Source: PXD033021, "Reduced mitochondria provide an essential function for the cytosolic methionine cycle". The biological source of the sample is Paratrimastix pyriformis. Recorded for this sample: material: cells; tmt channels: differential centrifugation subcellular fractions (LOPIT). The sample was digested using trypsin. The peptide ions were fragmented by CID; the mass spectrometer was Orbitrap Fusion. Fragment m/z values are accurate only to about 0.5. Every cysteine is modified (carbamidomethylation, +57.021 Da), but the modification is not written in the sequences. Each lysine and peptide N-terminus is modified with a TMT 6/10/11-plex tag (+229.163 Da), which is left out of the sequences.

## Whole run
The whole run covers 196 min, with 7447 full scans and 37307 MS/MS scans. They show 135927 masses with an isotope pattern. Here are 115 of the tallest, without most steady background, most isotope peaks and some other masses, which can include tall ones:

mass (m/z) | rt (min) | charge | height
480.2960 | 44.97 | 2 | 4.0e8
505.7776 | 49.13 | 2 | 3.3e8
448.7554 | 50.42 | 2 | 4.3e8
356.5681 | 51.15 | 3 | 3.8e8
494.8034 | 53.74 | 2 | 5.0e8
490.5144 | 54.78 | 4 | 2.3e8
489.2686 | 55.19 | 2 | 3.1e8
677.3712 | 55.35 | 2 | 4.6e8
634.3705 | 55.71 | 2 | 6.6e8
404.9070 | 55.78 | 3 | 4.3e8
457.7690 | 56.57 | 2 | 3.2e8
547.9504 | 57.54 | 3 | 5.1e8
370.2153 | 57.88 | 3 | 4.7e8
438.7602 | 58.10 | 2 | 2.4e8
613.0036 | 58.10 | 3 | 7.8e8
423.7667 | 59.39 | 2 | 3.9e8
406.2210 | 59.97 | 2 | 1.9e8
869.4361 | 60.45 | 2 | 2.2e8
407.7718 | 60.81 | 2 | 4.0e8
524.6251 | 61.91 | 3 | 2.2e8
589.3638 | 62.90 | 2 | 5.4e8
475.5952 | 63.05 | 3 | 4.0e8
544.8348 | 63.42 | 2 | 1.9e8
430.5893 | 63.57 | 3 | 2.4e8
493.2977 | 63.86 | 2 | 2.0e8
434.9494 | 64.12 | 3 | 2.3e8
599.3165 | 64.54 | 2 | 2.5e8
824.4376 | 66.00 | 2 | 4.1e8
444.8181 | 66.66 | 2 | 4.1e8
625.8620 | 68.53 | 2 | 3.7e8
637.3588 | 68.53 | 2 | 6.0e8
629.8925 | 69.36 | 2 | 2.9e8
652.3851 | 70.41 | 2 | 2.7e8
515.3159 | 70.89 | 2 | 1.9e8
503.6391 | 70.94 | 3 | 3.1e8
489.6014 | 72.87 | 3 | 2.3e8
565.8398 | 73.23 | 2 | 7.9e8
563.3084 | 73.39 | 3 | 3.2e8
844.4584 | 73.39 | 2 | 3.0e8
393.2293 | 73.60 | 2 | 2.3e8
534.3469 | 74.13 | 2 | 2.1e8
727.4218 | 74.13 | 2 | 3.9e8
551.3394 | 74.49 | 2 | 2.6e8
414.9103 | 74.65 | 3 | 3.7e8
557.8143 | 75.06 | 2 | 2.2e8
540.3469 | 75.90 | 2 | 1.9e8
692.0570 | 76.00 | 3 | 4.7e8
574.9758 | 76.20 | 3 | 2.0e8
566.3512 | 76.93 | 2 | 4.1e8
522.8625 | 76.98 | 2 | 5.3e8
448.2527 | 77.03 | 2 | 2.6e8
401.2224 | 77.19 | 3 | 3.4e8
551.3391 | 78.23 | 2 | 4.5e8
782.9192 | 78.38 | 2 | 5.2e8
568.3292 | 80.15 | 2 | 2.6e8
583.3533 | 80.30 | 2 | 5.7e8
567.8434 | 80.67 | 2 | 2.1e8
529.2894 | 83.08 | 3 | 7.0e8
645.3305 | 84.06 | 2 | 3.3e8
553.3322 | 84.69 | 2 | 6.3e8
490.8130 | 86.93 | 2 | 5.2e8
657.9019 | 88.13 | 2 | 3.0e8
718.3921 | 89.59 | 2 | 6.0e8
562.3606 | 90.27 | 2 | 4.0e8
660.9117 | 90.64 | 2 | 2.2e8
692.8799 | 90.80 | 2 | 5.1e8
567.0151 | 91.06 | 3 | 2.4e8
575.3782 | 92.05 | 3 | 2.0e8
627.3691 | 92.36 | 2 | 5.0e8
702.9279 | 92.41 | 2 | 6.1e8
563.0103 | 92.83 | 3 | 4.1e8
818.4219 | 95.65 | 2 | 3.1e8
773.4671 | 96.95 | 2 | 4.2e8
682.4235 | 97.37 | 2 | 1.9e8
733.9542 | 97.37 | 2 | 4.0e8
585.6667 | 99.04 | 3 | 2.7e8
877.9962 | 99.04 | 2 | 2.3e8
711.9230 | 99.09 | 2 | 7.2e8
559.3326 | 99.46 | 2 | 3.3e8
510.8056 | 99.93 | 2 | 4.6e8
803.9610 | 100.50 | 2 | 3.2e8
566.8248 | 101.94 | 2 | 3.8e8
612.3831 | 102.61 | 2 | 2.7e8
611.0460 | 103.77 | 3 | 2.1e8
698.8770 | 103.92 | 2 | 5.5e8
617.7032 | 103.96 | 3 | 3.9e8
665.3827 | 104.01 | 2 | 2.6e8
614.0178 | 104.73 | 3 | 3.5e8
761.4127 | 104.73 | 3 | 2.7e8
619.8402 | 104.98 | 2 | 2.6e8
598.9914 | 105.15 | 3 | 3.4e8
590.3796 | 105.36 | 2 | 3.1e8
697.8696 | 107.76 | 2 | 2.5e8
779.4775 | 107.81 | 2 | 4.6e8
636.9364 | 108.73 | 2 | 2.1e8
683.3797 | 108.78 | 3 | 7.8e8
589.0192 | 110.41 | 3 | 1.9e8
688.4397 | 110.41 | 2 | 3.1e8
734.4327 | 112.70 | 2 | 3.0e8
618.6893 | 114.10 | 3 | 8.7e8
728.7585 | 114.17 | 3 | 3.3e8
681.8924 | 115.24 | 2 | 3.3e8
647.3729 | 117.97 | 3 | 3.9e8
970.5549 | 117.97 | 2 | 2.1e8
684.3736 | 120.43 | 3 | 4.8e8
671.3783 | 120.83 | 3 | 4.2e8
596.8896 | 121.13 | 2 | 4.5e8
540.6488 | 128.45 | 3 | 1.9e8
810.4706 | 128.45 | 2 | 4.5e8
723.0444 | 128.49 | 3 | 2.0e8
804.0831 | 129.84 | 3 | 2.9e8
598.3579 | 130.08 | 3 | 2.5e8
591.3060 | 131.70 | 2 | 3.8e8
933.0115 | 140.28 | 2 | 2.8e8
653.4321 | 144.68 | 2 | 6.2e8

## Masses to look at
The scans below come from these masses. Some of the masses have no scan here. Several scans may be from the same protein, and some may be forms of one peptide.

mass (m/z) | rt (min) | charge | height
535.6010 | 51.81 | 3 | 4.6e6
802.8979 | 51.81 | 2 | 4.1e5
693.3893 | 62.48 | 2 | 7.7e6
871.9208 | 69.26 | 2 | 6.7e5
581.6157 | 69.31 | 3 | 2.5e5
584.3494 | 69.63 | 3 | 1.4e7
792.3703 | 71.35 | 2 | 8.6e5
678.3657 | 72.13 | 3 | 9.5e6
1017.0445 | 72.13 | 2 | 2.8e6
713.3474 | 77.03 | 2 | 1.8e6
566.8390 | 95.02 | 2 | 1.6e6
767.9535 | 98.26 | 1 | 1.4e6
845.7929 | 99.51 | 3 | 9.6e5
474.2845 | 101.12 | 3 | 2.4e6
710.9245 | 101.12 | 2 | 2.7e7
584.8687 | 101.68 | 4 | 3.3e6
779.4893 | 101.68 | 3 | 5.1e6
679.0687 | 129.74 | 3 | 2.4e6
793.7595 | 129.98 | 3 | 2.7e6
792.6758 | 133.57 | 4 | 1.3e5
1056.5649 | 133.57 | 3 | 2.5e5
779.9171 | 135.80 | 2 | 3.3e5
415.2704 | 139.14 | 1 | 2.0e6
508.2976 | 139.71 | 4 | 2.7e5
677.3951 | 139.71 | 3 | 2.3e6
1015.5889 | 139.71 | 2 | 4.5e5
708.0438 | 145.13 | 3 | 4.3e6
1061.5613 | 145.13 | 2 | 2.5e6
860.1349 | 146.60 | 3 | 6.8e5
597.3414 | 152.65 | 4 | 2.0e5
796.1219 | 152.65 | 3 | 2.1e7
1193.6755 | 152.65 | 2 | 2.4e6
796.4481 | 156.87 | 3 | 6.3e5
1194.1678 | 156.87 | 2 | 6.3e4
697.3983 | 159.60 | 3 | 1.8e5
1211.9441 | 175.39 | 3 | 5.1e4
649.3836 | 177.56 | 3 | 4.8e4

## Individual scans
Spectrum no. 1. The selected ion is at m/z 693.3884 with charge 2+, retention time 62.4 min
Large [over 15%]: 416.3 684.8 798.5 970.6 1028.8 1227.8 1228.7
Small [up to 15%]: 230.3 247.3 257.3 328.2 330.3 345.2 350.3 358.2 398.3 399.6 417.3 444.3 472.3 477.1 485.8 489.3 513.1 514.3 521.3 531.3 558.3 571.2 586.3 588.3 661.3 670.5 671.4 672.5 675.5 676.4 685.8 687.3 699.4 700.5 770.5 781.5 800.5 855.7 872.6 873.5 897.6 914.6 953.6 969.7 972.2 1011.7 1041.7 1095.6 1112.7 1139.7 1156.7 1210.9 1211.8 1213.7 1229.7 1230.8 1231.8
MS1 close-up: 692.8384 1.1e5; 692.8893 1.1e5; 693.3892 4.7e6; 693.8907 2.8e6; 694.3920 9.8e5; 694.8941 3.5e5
Ions assigned:
- 330.3: a1
- 358.2: b1
- 416.3: y4
- 417.3: y4 iso1
- 472.3: b2
- 586.3: b3
- 588.3: y6
- 671.4: a4
- 684.8: parent-H2O(2+)
- 687.3: y7
- 699.4: b4
- 700.5: b4 iso1
- 798.5: b5
- 800.5: y8
- 855.7: b6
- 897.6: y9-NH3
- 914.6: y9
- 953.6: b7-NH3
- 970.6: b7
- 1011.7: y10-NH3
- 1028.8: y10
- 1041.7: b8
- 1112.7: b9
- 1211.8: b10
Shortlist: {"QNNLVGDAAVR": 0.99}
Protein: FZ domain-containing protein (PAPYR_1904, A0ABQ8UTU3)

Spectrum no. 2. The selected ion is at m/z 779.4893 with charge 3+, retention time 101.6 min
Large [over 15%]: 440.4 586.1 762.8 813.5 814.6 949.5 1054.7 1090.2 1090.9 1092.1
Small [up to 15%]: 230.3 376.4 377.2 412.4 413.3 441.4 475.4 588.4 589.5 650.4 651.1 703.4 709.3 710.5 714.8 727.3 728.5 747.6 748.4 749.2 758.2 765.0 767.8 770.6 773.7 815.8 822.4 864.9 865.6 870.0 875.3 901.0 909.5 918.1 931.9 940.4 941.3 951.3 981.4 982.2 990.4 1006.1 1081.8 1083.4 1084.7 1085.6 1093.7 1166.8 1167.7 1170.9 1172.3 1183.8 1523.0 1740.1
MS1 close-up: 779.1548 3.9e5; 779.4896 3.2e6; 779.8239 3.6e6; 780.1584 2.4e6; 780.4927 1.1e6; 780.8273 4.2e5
Ions assigned:
- 376.4: y1
- 377.2: y1 iso1
- 412.4: a2
- 440.4: b2
- 441.4: b2 iso1
- 475.4: y2
- 586.1: y6(2+)
- 588.4: y3
- 589.5: y3 iso1
- 650.4: y7(2+)
- 714.8: y8(2+)
- 749.2: y9-H2O(2+)
- 758.2: y9(2+)
- 762.8: b10(2+)
- 773.7: parent-H2O(3+)
- 813.5: y5
- 875.3: b12(2+)
- 909.5: b7
- 931.9: b13(2+)
- 949.5: y13(2+)
- 981.4: b14(2+)
- 1166.8: b9
- 1167.7: b9 iso1
- 1170.9: y6
Shortlist: {"PIPATISQEKPQLVK": 0.99}
Protein: Dolichyl-diphosphooligosaccharide--protein glycosyltransferase subunit 1 (PAPYR_1777, A0ABQ8UTC9)

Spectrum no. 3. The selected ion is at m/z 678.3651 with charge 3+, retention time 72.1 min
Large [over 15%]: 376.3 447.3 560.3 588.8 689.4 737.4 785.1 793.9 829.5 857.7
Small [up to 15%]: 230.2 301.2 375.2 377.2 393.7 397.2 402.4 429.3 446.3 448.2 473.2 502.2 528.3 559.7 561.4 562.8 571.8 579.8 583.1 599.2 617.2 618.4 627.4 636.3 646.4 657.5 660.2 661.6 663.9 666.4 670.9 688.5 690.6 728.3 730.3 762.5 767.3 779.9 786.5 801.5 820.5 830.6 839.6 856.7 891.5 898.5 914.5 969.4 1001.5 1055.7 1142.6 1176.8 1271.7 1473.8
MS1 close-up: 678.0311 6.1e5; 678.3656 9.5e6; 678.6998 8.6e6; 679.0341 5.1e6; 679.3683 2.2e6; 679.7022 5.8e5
Ions assigned:
- 301.2: b1
- 376.3: y1
- 377.2: y1 iso1
- 446.3: y6(2+)
- 447.3: y2
- 448.2: y2 iso1
- 473.2: b3
- 528.3: b9(2+)
- 560.3: y3 or b4
- 562.8: b10-H2O(2+)
- 579.8: y9-H2O(2+)
- 588.8: y9(2+)
- 627.4: b11-H2O(2+)
- 636.3: b11(2+)
- 663.9: y11-H2O(2+)
- 670.9: b12-H2O(2+)
- 689.4: b5
- 728.3: b13-H2O(2+) or y12-H2O(2+)
- 737.4: y12(2+) or b13(2+)
- 762.5: y5
- 785.1: b14-H2O(2+)
- 786.5: b6
- 793.9: b14(2+)
- 820.5: b15-H2O(2+)
- 829.5: b15(2+)
- 857.7: b7
- 891.5: y6
- 1055.7: b9
- 1142.6: b10
- 1176.8: y9
- 1271.7: b11
Shortlist: {"ATASEPAPTSESDIAK": 0.99}
Protein: Dolichyl-diphosphooligosaccharide--protein glycosyltransferase subunit 1 (PAPYR_1777, A0ABQ8UTC9)

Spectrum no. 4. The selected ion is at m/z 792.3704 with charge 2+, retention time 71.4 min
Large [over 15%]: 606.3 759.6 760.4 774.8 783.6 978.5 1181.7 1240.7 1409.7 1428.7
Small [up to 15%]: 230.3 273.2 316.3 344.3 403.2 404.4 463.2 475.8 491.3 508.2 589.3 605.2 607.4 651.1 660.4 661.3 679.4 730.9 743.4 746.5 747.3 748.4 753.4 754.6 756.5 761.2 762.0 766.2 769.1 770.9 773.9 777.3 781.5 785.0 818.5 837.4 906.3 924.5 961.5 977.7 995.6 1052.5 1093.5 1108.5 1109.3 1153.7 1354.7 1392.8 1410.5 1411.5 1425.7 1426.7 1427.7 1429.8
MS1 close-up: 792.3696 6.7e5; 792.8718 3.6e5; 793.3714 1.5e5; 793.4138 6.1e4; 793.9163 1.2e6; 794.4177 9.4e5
Ions assigned:
- 273.2: y2-NH3
- 316.3: a1
- 344.3: b1
- 403.2: y3
- 463.2: a2
- 491.3: b2
- 589.3: y5 or b3-NH3
- 606.3: b3
- 607.4: b3 iso1
- 660.4: y6
- 747.3: y7
- 766.2: b4
- 783.6: parent-H2O(2+)
- 818.5: y8
- 837.4: b5
- 924.5: b6
- 961.5: y9-NH3
- 978.5: y9
- 995.6: b7
- 1052.5: b8
- 1093.5: y10
- 1153.7: a9
- 1181.7: b9
- 1240.7: y11
- 1392.8: b11-NH3
- 1409.7: b11
Shortlist: {"NFDCASAGEIDR": 0.99}
Protein: ornithine decarboxylase (PAPYR_3716, A0ABQ8UPN6)

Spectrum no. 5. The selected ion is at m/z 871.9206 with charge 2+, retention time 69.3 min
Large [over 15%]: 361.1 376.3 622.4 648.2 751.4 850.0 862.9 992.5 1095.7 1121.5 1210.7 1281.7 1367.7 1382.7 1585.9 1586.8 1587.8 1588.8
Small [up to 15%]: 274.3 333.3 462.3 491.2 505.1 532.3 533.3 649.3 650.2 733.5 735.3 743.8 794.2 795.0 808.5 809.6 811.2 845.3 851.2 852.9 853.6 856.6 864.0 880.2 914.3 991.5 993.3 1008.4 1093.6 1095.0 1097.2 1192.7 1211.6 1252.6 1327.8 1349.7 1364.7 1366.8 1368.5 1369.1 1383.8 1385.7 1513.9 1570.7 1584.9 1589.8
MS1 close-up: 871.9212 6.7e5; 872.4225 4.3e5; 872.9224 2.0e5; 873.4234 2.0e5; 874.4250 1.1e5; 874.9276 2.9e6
Ions assigned:
- 333.3: a1
- 361.1: b1
- 376.3: y1
- 462.3: b2
- 491.2: y2
- 533.3: b3
- 622.4: y3
- 648.2: b4
- 649.3: b4 iso1
- 733.5: y4-H2O
- 735.3: b5
- 751.4: y4
- 845.3: b6-H2O
- 862.9: parent-H2O(2+)
- 991.5: y6-NH3
- 992.5: b7
- 993.3: b7 iso1
- 1008.4: y6
- 1093.6: a8
- 1095.7: y7
- 1121.5: b8
- 1210.7: y8
- 1211.6: y8 iso1
- 1252.6: b9
- 1281.7: y9
- 1349.7: b10-H2O
- 1364.7: y10-H2O
- 1367.7: b10
- 1368.5: b10 iso1
- 1382.7: y10
- 1383.8: y10 iso1
Shortlist: {"MTADSQEEMDK": 0.99}
Protein: ornithine decarboxylase (PAPYR_3716, A0ABQ8UPN6)

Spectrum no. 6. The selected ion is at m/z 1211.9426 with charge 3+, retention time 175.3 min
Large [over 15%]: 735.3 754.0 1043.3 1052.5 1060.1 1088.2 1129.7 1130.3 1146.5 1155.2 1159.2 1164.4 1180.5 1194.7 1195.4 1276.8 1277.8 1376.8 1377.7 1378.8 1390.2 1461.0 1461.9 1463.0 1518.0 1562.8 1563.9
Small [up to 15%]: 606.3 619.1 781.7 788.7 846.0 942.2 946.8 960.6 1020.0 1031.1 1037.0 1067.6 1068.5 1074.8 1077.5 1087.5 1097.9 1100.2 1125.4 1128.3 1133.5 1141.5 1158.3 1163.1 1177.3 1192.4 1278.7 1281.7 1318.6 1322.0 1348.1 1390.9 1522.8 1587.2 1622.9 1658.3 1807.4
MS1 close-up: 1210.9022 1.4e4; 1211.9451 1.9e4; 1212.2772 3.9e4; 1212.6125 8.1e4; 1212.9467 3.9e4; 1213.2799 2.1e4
Ions assigned:
- 606.3: y6
- 735.3: y7
- 846.0: y15(2+)
- 1037.0: b17(2+)
- 1052.5: y10
- 1087.5: y20(2+)
- 1129.7: b18(2+)
- 1180.5: y11
- 1276.8: b9
- 1277.8: b9 iso1
- 1376.8: y13
- 1377.7: y13 iso1
- 1390.9: b23-H2O(2+)
- 1461.0: b11
- 1518.0: b12
- 1562.8: y14
Shortlist: {"LLLDSCMTILAGPESLQWPVQSETEAAASMR": 0.90}
Protein: Dolichyl-diphosphooligosaccharide--protein glycosyltransferase subunit 1 (PAPYR_1777, A0ABQ8UTC9)

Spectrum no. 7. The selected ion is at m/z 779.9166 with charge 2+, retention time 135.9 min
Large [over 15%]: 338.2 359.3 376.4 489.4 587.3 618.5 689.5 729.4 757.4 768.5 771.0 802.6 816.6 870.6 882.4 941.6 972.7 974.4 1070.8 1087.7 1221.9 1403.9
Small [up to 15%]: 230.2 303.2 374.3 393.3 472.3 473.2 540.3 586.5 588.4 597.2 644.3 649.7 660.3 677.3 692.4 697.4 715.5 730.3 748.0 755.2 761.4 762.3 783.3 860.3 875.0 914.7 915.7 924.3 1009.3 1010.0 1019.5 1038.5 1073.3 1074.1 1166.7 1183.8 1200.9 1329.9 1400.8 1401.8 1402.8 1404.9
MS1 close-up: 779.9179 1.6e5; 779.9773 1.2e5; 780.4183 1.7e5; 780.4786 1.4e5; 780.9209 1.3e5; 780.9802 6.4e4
Ions assigned:
- 338.2: y2
- 393.3: b1
- 540.3: b2
- 597.2: b3
- 660.3: y5-NH3
- 677.3: y5
- 755.2: a4
- 771.0: parent-H2O(2+)
- 783.3: b4
- 882.4: b5
- 1019.5: y8
- 1166.7: y9
- 1221.9: b8
Shortlist: {"YFGWVPLEYR": 0.90}
Protein: Calcineurin-like phosphoesterase domain-containing protein (PAPYR_4980, A0ABQ8UIX6)

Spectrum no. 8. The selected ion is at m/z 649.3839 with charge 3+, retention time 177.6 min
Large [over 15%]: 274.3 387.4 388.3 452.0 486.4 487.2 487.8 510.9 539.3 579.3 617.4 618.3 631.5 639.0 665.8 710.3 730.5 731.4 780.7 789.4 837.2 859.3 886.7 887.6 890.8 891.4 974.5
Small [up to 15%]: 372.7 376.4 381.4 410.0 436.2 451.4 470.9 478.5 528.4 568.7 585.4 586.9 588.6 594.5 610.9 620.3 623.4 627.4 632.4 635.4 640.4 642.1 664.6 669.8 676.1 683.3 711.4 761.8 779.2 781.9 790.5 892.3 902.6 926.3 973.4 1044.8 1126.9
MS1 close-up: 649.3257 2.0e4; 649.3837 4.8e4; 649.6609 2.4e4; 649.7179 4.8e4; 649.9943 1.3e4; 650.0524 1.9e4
Ions assigned:
- 274.3: y2
- 387.4: y3
- 452.0: b6(2+)
- 486.4: y4
- 487.2: y8(2+) or b7(2+)
- 579.3: y10(2+)
- 617.4: y5
- 618.3: y5 iso1
- 665.8: b10(2+)
- 730.5: y6
- 731.4: b11(2+)
- 780.7: b12(2+)
- 837.2: b13(2+)
- 886.7: b14(2+)
- 902.6: b6
Shortlist: {"TFPTLLADQLMVLVR": 0.99}
Protein: Uncharacterized protein (PAPYR_1566, A0ABQ8UUX1)

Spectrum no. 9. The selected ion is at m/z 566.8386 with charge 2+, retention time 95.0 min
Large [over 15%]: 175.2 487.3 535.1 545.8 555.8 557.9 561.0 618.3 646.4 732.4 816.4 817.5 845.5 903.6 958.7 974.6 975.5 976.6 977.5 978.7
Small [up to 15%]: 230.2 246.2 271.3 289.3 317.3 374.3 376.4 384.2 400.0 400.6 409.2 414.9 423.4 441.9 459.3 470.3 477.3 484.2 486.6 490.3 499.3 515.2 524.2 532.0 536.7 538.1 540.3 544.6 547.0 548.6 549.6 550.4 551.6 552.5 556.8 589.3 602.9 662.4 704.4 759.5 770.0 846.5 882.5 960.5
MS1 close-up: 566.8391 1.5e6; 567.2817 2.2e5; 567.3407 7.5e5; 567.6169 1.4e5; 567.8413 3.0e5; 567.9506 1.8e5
Ions assigned:
- 175.2: y1
- 289.3: a1
- 317.3: b1
- 374.3: b2
- 384.2: y3-NH3
- 409.2: y7(2+)
- 459.3: a3
- 487.3: b3
- 515.2: y4
- 557.9: parent-H2O(2+)
- 618.3: b4
- 646.4: y5
- 704.4: a5
- 732.4: b5
- 759.5: y6
- 816.4: y7
- 845.5: b6
- 846.5: b6 iso1
- 958.7: b7
Shortlist: {"SGIMNIIR": 0.99}
Protein: EF-hand domain-containing protein (PAPYR_11849, A0ABQ8U2Y1)

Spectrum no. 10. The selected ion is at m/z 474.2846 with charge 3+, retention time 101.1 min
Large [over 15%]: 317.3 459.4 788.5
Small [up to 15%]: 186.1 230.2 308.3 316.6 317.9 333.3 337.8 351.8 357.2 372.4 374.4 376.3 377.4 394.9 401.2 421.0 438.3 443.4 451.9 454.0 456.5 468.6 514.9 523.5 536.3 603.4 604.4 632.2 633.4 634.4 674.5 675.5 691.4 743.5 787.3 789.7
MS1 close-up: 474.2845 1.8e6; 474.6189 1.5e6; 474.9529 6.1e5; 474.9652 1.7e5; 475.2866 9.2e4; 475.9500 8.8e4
Ions assigned:
- 317.3: y3(2+)
- 337.8: b4(2+)
- 374.4: y4(2+)
- 376.3: y1
- 377.4: y1 iso1
- 394.9: b5(2+)
- 443.4: b6(2+)
- 456.5: b2
- 468.6: parent-H2O(3+)
- 536.3: y2
- 603.4: b3
- 604.4: b3 iso1
- 633.4: y3
- 634.4: y3 iso1
- 674.5: b4
- 675.5: b4 iso1
- 788.5: b5
Shortlist: {"IIFANPCK": 0.99}
Protein: ornithine decarboxylase (PAPYR_3716, A0ABQ8UPN6)

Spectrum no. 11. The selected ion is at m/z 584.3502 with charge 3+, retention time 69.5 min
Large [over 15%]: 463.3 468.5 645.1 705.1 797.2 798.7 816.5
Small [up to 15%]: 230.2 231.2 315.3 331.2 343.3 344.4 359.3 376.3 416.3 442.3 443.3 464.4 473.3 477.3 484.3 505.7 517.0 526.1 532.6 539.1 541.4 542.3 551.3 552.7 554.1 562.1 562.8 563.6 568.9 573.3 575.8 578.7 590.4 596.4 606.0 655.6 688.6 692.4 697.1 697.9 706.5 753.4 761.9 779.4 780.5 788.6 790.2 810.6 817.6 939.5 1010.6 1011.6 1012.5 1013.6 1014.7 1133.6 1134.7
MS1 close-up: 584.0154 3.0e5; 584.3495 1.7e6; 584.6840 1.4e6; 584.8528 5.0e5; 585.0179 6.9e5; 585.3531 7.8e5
Ions assigned:
- 315.3: a1
- 343.3: b1
- 359.3: y1-NH3
- 376.3: y1
- 442.3: b2
- 443.3: b2 iso1
- 463.3: y2
- 464.4: y2 iso1
- 468.5: y4(2+)
- 541.4: b3
- 542.3: b3 iso1
- 606.0: y6(2+)
- 645.1: b7(2+)
- 655.6: y7(2+)
- 705.1: y8(2+)
- 816.5: b5
- 817.6: b5 iso1
Shortlist: {"IVVCDKDSK": 0.99}
Protein: ornithine decarboxylase (PAPYR_3716, A0ABQ8UPN6)

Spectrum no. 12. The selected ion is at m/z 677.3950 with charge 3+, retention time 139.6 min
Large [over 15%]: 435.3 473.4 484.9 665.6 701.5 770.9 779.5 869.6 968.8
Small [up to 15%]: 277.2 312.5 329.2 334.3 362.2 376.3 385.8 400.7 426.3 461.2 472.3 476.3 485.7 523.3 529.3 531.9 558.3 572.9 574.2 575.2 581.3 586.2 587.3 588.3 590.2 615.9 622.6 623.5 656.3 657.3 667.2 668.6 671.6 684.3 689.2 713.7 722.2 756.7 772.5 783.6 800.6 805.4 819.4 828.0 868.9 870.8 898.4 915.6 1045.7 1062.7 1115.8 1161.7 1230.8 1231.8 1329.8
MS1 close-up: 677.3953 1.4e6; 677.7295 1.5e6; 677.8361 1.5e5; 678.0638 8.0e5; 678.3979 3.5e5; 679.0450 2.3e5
Ions assigned:
- 376.3: y1
- 435.3: b7(2+)
- 473.4: y2
- 484.9: b8(2+)
- 529.3: b3
- 531.9: y7(2+)
- 558.3: b9(2+) or a4
- 581.3: y8(2+)
- 587.3: y3
- 588.3: y3 iso1
- 615.9: b10(2+)
- 657.3: b5
- 665.6: b11(2+)
- 671.6: parent-H2O(3+)
- 701.5: y4
- 770.9: b13-H2O(2+) or b6
- 779.5: b13(2+)
- 800.6: y5
- 828.0: b14(2+)
- 869.6: b7
- 915.6: y6
- 968.8: b8
- 1062.7: y7
- 1115.8: b9
- 1161.7: y8
- 1230.8: b10
- 1231.8: b10 iso1
- 1329.8: b11
Shortlist: {"DAIGALVVFDVNNPK": 0.99}
Protein: Lightoid family protein (PAPYR_633, A0ABQ8UUV2)

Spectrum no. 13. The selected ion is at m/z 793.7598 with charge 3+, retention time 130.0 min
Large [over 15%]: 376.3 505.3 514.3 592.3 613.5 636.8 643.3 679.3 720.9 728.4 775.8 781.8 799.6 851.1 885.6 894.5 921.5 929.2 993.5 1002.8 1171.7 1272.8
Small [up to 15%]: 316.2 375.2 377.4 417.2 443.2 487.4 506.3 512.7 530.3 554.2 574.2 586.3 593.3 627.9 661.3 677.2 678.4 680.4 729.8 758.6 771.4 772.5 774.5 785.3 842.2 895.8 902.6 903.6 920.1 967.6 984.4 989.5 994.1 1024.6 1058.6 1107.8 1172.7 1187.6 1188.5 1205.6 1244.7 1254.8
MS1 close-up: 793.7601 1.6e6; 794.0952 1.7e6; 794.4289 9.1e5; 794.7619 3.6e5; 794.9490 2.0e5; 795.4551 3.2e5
Ions assigned:
- 316.2: a1
- 376.3: y1
- 377.4: y1 iso1
- 443.2: b2
- 487.4: y2-H2O
- 505.3: y2
- 506.3: y2 iso1
- 512.7: b9(2+)
- 514.3: b3
- 554.2: y7(2+)
- 586.3: b10(2+)
- 592.3: y3
- 593.3: y3 iso1
- 613.5: b4
- 627.9: b11-H2O(2+)
- 636.8: b11(2+)
- 661.3: y4-H2O
- 679.3: y4
- 680.4: y4 iso1
- 720.9: b12-H2O(2+)
- 728.4: b5
- 729.8: b12(2+)
- 774.5: y5-H2O
- 799.6: b6
- 842.2: b14-H2O(2+)
- 851.1: b14(2+)
- 885.6: b15-H2O(2+)
- 894.5: b15(2+)
- 921.5: y6
- 929.2: b16-H2O(2+)
- 967.6: b8
- 993.5: b17-H2O(2+)
- 1002.8: b17(2+)
- 1024.6: b9
- 1171.7: b10
- 1172.7: b10 iso1
Shortlist: {"NVAVDAPAGFTWELSSEK": 0.99}
Protein: Dolichyl-diphosphooligosaccharide--protein glycosyltransferase subunit 1 (PAPYR_1777, A0ABQ8UTC9)

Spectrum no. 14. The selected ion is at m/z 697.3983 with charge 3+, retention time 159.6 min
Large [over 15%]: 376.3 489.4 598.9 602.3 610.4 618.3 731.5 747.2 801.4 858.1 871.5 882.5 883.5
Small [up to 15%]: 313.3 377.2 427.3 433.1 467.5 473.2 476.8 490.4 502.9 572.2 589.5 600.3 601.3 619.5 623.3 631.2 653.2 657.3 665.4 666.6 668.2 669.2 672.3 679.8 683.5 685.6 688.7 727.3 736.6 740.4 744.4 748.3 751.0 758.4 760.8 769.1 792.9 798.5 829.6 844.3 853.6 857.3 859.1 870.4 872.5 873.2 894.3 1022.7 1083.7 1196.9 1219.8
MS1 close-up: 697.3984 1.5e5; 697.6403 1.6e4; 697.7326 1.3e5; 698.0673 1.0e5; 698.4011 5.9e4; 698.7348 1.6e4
Ions assigned: nothing assigned
Shortlist: unknown

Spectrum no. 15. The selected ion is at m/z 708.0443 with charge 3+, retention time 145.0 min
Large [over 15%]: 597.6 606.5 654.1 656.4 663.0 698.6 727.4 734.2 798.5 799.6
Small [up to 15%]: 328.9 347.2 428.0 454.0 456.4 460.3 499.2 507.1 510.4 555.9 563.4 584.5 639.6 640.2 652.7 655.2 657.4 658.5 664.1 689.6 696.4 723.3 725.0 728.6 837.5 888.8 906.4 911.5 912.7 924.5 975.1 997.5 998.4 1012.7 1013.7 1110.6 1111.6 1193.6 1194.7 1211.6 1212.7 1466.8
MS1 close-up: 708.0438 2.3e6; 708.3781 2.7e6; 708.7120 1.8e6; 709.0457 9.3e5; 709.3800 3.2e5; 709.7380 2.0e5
Ions assigned:
- 328.9: y6(2+)
- 499.2: b6(2+)
- 555.9: b7(2+)
- 597.6: b8-H2O(2+)
- 606.5: b8(2+)
- 654.1: b9-H2O(2+)
- 656.4: y6
- 657.4: y6 iso1
- 663.0: b9(2+) or y13-H2O(2+)
- 698.6: b10(2+)
- 723.3: b3
- 725.0: b11-H2O(2+)
- 727.4: y7
- 728.6: y7 iso1
- 734.2: b11(2+)
- 798.5: y8
- 799.6: y8 iso1
- 911.5: y9
- 997.5: b6
- 998.4: b6 iso1
- 1012.7: y10
- 1013.7: y10 iso1
- 1110.6: b7
- 1111.6: b7 iso1
- 1193.6: b8-H2O
- 1194.7: b8-H2O iso1
Shortlist: {"WFCGGCLTLAAPVIATR": 0.99}
Protein: ornithine decarboxylase (PAPYR_3716, A0ABQ8UPN6)

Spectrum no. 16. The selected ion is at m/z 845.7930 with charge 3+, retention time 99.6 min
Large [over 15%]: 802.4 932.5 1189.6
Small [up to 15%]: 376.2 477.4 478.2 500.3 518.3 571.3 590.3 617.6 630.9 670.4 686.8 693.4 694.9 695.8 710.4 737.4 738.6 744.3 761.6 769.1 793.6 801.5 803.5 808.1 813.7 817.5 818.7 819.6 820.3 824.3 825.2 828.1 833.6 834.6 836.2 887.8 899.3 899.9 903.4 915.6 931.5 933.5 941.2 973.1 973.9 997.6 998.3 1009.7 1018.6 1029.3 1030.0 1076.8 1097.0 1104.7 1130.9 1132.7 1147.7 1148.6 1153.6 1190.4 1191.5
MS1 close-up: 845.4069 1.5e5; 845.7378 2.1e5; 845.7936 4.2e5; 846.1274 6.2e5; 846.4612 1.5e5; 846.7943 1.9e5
Ions assigned:
- 500.3: b3
- 571.3: b4
- 670.4: b5
- 693.4: y6-NH3
- 694.9: y14(2+)
- 710.4: y6
- 802.4: y17(2+)
- 817.5: b6
- 932.5: b7
- 1009.7: y21-H2O(2+)
- 1018.6: y21(2+)
- 1132.7: b22(2+)
- 1147.7: b10
- 1148.6: b10 iso1
Shortlist: {"NGVAVFDGSAPGIGGSPLPGQRPR": 0.90}
Protein: Flagellar protofilament ribbon protein rib74 (PAPYR_6646, A0ABQ8UEV6)

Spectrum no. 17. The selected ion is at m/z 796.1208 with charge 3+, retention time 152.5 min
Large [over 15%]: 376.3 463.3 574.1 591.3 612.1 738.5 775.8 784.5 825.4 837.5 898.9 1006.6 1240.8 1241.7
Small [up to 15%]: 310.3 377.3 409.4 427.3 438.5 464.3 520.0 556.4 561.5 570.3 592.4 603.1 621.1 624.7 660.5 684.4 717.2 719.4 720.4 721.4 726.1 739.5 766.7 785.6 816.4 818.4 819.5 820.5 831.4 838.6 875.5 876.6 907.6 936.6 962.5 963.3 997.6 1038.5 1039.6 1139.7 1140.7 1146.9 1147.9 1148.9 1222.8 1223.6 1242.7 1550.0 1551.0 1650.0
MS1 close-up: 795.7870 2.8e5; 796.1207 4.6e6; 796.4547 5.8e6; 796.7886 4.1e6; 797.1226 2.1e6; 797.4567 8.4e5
Ions assigned:
- 376.3: y1
- 377.3: y1 iso1
- 463.3: y2
- 464.3: y2 iso1
- 561.5: b8-H2O(2+)
- 570.3: b8(2+)
- 574.1: y8(2+)
- 591.3: b3 or y3
- 612.1: b9-H2O(2+)
- 624.7: y9(2+)
- 660.5: b10-H2O(2+)
- 719.4: b4
- 726.1: b11(2+)
- 738.5: y4
- 739.5: y4 iso1
- 775.8: b12(2+)
- 818.4: b5
- 825.4: b13(2+)
- 837.5: y5
- 838.6: y5 iso1
- 875.5: b6
- 876.6: b6 iso1
- 898.9: y14(2+) or b14(2+)
- 936.6: y6
- 1038.5: b7
- 1039.6: b7 iso1
- 1139.7: b8
- 1140.7: b8 iso1
- 1146.9: y8
- 1147.9: y8 iso1
- 1240.8: b9
- 1241.7: b9 iso1
- 1550.0: b12
Shortlist: {"VDFQVGYTTPLVVFQSK": 0.99}
Protein: Dolichyl-diphosphooligosaccharide--protein glycosyltransferase subunit 1 (PAPYR_1777, A0ABQ8UTC9)

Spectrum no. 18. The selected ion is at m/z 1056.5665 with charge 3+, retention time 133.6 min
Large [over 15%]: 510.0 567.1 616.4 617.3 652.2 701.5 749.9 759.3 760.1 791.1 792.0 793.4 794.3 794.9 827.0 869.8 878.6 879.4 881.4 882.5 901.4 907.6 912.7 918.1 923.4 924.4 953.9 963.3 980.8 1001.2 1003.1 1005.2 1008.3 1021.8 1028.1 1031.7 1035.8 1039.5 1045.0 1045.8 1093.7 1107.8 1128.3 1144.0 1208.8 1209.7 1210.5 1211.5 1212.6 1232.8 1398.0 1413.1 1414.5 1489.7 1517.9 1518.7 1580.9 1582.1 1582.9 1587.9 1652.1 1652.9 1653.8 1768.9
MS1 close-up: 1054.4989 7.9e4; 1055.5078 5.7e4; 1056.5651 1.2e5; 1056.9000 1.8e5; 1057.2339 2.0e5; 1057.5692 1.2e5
Ions assigned:
- 510.0: b8(2+)
- 567.1: b9(2+)
- 616.4: b10(2+)
- 652.2: b11(2+)
- 701.5: b12(2+)
- 759.3: b13(2+)
- 791.1: y12(2+)
- 794.9: b14(2+)
- 869.8: b16-H2O(2+)
- 878.6: b16(2+)
- 881.4: y23(3+) or b7
- 980.8: b18(2+)
- 1107.8: y7
- 1144.0: y19(2+)
- 1208.8: y8
- 1209.7: y8 iso1
- 1413.1: y25(2+) or y10
- 1580.9: y12
- 1587.9: b14
- 1652.1: y13
Shortlist: {"LALPEGAHNVAVDAPAGFTWELSSEK": 0.90}
Protein: Dolichyl-diphosphooligosaccharide--protein glycosyltransferase subunit 1 (PAPYR_1777, A0ABQ8UTC9)

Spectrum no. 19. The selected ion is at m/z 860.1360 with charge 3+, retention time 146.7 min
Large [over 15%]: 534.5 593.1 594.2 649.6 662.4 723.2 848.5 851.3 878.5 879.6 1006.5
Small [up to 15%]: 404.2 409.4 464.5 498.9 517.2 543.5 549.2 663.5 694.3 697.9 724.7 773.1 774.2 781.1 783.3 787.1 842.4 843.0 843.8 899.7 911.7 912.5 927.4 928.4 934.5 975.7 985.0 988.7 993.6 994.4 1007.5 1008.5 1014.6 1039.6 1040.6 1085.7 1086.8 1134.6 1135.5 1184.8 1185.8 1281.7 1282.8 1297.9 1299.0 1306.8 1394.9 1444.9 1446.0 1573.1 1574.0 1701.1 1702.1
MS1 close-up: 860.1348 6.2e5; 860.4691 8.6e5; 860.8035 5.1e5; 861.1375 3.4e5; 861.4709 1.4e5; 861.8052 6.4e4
Ions assigned:
- 409.4: y3
- 543.5: b9(2+)
- 549.2: b3
- 593.1: y5 or b10(2+)
- 649.6: b11(2+)
- 662.4: b4
- 663.5: b4 iso1
- 694.3: y6
- 697.9: y12(2+)
- 723.2: b12(2+)
- 787.1: b13(2+)
- 851.3: b14(2+)
- 878.5: y8
- 879.6: y8 iso1
- 927.4: b7
- 928.4: b7 iso1
- 985.0: b17-H2O(2+) or b17-NH3(2+)
- 993.6: b17(2+)
- 1006.5: y9
- 1007.5: y9 iso1
- 1014.6: b8
- 1134.6: y10
- 1135.5: y10 iso1
- 1184.8: b10
- 1185.8: b10 iso1
- 1281.7: y11
- 1282.8: y11 iso1
- 1297.9: b11
- 1299.0: b11 iso1
- 1444.9: b12
- 1701.1: b14
- 1702.1: b14 iso1
Shortlist: {"ATFLPPASAVLFQQPSTPSSFR": 0.99}
Protein: Uncharacterized protein (PAPYR_4650, A0ABQ8ULN0)

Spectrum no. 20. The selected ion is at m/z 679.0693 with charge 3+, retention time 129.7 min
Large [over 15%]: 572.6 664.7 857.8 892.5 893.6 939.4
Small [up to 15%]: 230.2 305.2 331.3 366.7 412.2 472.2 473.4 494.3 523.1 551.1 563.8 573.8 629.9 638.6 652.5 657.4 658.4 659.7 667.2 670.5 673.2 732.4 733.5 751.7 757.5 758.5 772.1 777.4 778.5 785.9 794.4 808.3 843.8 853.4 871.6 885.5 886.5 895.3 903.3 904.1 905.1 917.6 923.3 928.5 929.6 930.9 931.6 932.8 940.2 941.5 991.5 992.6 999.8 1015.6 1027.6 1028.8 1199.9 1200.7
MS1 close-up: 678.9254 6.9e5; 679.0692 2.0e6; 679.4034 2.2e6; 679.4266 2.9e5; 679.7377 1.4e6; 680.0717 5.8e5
Ions assigned:
- 473.4: y8(2+)
- 494.3: b2
- 572.6: y10(2+)
- 652.5: b10(2+)
- 732.4: y6
- 733.5: y6 iso1
- 777.4: b5
- 778.5: b5 iso1
- 808.3: b13(2+)
- 853.4: y15(2+)
- 857.8: b14(2+)
- 892.5: b6
- 893.6: b6 iso1
- 928.5: y8-NH3
- 929.6: y8-NH3 iso1
- 991.5: b7
- 992.6: b7 iso1
- 1027.6: y9-NH3
Shortlist: {"TYGLLDVVGRPTIVFR": 0.99}
Protein: Dolichyl-diphosphooligosaccharide--protein glycosyltransferase subunit 1 (PAPYR_1777, A0ABQ8UTC9)

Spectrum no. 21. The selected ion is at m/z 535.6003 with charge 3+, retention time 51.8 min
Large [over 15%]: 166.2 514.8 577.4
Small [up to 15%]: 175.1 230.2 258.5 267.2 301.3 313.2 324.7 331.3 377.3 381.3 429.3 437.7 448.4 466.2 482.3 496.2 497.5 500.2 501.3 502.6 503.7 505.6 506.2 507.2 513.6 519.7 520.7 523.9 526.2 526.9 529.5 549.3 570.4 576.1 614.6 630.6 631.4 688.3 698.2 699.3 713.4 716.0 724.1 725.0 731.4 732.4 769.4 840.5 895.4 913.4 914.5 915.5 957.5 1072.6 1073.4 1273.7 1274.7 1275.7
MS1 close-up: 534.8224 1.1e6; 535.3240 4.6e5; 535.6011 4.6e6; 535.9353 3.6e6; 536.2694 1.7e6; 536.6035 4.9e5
Ions assigned:
- 166.2: y2(2+)
- 175.1: y1
- 267.2: y4(2+)
- 324.7: y5(2+)
- 331.3: y2
- 377.3: b1
- 437.7: y7(2+)
- 448.4: b2
- 466.2: y8(2+)
- 514.8: y9(2+)
- 549.3: a3
- 577.4: b3
- 631.4: y5-NH3
- 716.0: b11(2+)
- 731.4: b5
- 732.4: b5 iso1
- 914.5: y8-NH3
- 915.5: y8-NH3 iso1
- 957.5: b7
- 1072.6: b8
- 1073.4: b8 iso1
- 1274.7: b10
- 1275.7: b10 iso1
Shortlist: {"FAEPGPEDSDRR": 0.99}
Protein: Flagellar protofilament ribbon protein rib74 (PAPYR_6646, A0ABQ8UEV6)

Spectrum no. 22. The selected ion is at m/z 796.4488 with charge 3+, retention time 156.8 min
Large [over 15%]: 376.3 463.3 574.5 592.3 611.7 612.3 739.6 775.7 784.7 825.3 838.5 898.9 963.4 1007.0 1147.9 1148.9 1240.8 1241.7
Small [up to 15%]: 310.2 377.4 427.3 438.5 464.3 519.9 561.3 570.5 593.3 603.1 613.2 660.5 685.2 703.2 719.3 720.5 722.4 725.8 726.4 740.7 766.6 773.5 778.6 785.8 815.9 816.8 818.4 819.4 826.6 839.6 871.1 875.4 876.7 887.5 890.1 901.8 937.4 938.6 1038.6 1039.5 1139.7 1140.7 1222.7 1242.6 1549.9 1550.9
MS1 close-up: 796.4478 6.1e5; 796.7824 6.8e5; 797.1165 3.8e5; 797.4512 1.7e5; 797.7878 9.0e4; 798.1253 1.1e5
Relative to scan 17, this peptide measures about 0.98 Da heavier. The peaks in common include that scan's b9, b11(2+), b12, b12(2+), b13(2+), y1, y2 and y8(2+).
Ions assigned:
- 376.3: y1
- 377.4: y1 iso1
- 463.3: y2
- 464.3: y2 iso1
- 519.9: b7(2+)
- 561.3: b8-H2O(2+)
- 570.5: b8(2+)
- 574.5: y8(2+)
- 592.3: y3
- 593.3: y3 iso1
- 611.7: b9-H2O(2+)
- 660.5: b10-H2O(2+)
- 719.3: b4
- 722.4: y4-NH3
- 725.8: b11(2+)
- 739.6: y4
- 740.7: y4 iso1
- 766.6: b12-H2O(2+)
- 775.7: b12(2+)
- 815.9: b13-H2O(2+)
- 818.4: b5
- 825.3: b13(2+)
- 838.5: y5
- 839.6: y5 iso1
- 875.4: b6
- 898.9: y14(2+) or b14(2+)
- 937.4: y6
- 938.6: y6 iso1
- 963.4: b15(2+)
- 1007.0: b16(2+)
- 1038.6: b7
- 1139.7: b8
- 1147.9: y8
- 1222.7: b9-H2O
- 1240.8: b9
- 1549.9: b12
Shortlist: {"VDFQVGYTTPLVVFQ[Deamidated]SK": 0.99}
Protein: Dolichyl-diphosphooligosaccharide--protein glycosyltransferase subunit 1 (PAPYR_1777, A0ABQ8UTC9)

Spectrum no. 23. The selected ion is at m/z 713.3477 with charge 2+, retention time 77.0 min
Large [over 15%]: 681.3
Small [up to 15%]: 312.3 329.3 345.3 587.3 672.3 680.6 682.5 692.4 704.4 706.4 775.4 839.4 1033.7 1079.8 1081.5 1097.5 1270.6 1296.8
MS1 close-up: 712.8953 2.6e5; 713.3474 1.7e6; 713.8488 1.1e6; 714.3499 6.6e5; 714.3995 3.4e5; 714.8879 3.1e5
Ions assigned:
- 329.3: y3
- 587.3: b3
- 704.4: parent-H2O(2+)
- 1097.5: b7
Shortlist: {"DIEFM[Oxidation]SEPGR": 0.90}
Protein: ornithine decarboxylase (PAPYR_3716, A0ABQ8UPN6)

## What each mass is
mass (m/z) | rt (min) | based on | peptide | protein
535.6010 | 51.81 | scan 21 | FAEPGPEDSDRR | Flagellar protofilament ribbon protein rib74 (A0ABQ8UEV6)
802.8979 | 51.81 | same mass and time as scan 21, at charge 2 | FAEPGPEDSDRR | Flagellar protofilament ribbon protein rib74 (A0ABQ8UEV6)
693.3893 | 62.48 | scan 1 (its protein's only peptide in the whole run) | QNNLVGDAAVR | FZ domain-containing protein (A0ABQ8UTU3) (rests on one peptide)
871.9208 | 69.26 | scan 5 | MTADSQEEMDK | ornithine decarboxylase (A0ABQ8UPN6)
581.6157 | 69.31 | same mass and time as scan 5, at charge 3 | MTADSQEEMDK | ornithine decarboxylase (A0ABQ8UPN6)
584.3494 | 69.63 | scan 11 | IVVCDKDSK | ornithine decarboxylase (A0ABQ8UPN6)
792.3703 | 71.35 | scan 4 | NFDCASAGEIDR | ornithine decarboxylase (A0ABQ8UPN6)
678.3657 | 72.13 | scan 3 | ATASEPAPTSESDIAK | Dolichyl-diphosphooligosaccharide--protein glycosyltransferase subunit 1 (A0ABQ8UTC9)
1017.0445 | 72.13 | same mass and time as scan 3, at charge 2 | ATASEPAPTSESDIAK | Dolichyl-diphosphooligosaccharide--protein glycosyltransferase subunit 1 (A0ABQ8UTC9)
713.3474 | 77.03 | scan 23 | DIEFM[Oxidation]SEPGR | ornithine decarboxylase (A0ABQ8UPN6)
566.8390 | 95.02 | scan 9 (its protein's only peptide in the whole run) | SGIMNIIR | EF-hand domain-containing protein (A0ABQ8U2Y1) (rests on one peptide)
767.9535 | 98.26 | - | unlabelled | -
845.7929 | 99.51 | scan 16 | NGVAVFDGSAPGIGGSPLPGQRPR | Flagellar protofilament ribbon protein rib74 (A0ABQ8UEV6)
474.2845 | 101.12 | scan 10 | IIFANPCK | ornithine decarboxylase (A0ABQ8UPN6)
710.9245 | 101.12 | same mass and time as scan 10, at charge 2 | IIFANPCK | ornithine decarboxylase (A0ABQ8UPN6)
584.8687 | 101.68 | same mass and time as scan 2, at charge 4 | PIPATISQEKPQLVK | Dolichyl-diphosphooligosaccharide--protein glycosyltransferase subunit 1 (A0ABQ8UTC9)
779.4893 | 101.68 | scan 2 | PIPATISQEKPQLVK | Dolichyl-diphosphooligosaccharide--protein glycosyltransferase subunit 1 (A0ABQ8UTC9)
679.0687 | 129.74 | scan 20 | TYGLLDVVGRPTIVFR | Dolichyl-diphosphooligosaccharide--protein glycosyltransferase subunit 1 (A0ABQ8UTC9)
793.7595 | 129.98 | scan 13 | NVAVDAPAGFTWELSSEK | Dolichyl-diphosphooligosaccharide--protein glycosyltransferase subunit 1 (A0ABQ8UTC9)
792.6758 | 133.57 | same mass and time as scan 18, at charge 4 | LALPEGAHNVAVDAPAGFTWELSSEK | Dolichyl-diphosphooligosaccharide--protein glycosyltransferase subunit 1 (A0ABQ8UTC9)
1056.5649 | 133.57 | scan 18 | LALPEGAHNVAVDAPAGFTWELSSEK | Dolichyl-diphosphooligosaccharide--protein glycosyltransferase subunit 1 (A0ABQ8UTC9)
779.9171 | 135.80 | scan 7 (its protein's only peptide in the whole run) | YFGWVPLEYR | Calcineurin-like phosphoesterase domain-containing protein (A0ABQ8UIX6) (rests on one peptide)
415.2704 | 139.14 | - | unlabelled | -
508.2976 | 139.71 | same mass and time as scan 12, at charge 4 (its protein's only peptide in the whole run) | DAIGALVVFDVNNPK | Lightoid family protein (A0ABQ8UUV2) (rests on one peptide)
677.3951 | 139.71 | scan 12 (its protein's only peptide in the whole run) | DAIGALVVFDVNNPK | Lightoid family protein (A0ABQ8UUV2) (rests on one peptide)
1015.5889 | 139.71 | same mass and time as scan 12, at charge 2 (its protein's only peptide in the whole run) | DAIGALVVFDVNNPK | Lightoid family protein (A0ABQ8UUV2) (rests on one peptide)
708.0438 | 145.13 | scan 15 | WFCGGCLTLAAPVIATR | ornithine decarboxylase (A0ABQ8UPN6)
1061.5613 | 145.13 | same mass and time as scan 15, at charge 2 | WFCGGCLTLAAPVIATR | ornithine decarboxylase (A0ABQ8UPN6)
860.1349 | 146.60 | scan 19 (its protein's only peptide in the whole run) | ATFLPPASAVLFQQPSTPSSFR | Uncharacterized protein (A0ABQ8ULN0) (rests on one peptide)
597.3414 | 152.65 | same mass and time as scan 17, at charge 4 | VDFQVGYTTPLVVFQSK | Dolichyl-diphosphooligosaccharide--protein glycosyltransferase subunit 1 (A0ABQ8UTC9)
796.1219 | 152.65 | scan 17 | VDFQVGYTTPLVVFQSK | Dolichyl-diphosphooligosaccharide--protein glycosyltransferase subunit 1 (A0ABQ8UTC9)
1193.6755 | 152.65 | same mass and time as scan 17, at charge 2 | VDFQVGYTTPLVVFQSK | Dolichyl-diphosphooligosaccharide--protein glycosyltransferase subunit 1 (A0ABQ8UTC9)
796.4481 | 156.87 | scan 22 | VDFQVGYTTPLVVFQ[Deamidated]SK | Dolichyl-diphosphooligosaccharide--protein glycosyltransferase subunit 1 (A0ABQ8UTC9)
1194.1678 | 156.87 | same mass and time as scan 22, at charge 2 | VDFQVGYTTPLVVFQ[Deamidated]SK | Dolichyl-diphosphooligosaccharide--protein glycosyltransferase subunit 1 (A0ABQ8UTC9)
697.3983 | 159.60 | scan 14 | unlabelled | -
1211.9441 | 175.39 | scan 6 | LLLDSCMTILAGPESLQWPVQSETEAAASMR | Dolichyl-diphosphooligosaccharide--protein glycosyltransferase subunit 1 (A0ABQ8UTC9)
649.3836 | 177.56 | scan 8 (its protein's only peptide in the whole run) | TFPTLLADQLMVLVR | Uncharacterized protein (A0ABQ8UUX1) (rests on one peptide)

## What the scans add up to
- Scans 2, 3, 6, 13, 17, 18, 20 and 22: 7 peptides of Dolichyl-diphosphooligosaccharide--protein glycosyltransferase subunit 1 (PAPYR_1777, A0ABQ8UTC9). These scans cover residues 173-187, 361-377, 408-449, 601-616 and 668-698 of its 754 residues.
- Scans 4, 5, 10, 11, 15 and 23: 6 peptides of ornithine decarboxylase (PAPYR_3716, A0ABQ8UPN6). These scans cover residues 83-94, 105-112, 128-138, 152-160 and 259-285 of its 400 residues.
- Scans 16 and 21: 2 peptides of Flagellar protofilament ribbon protein rib74 (PAPYR_6646, A0ABQ8UEV6). These scans cover residues 36-59 and 389-400 of its 622 residues.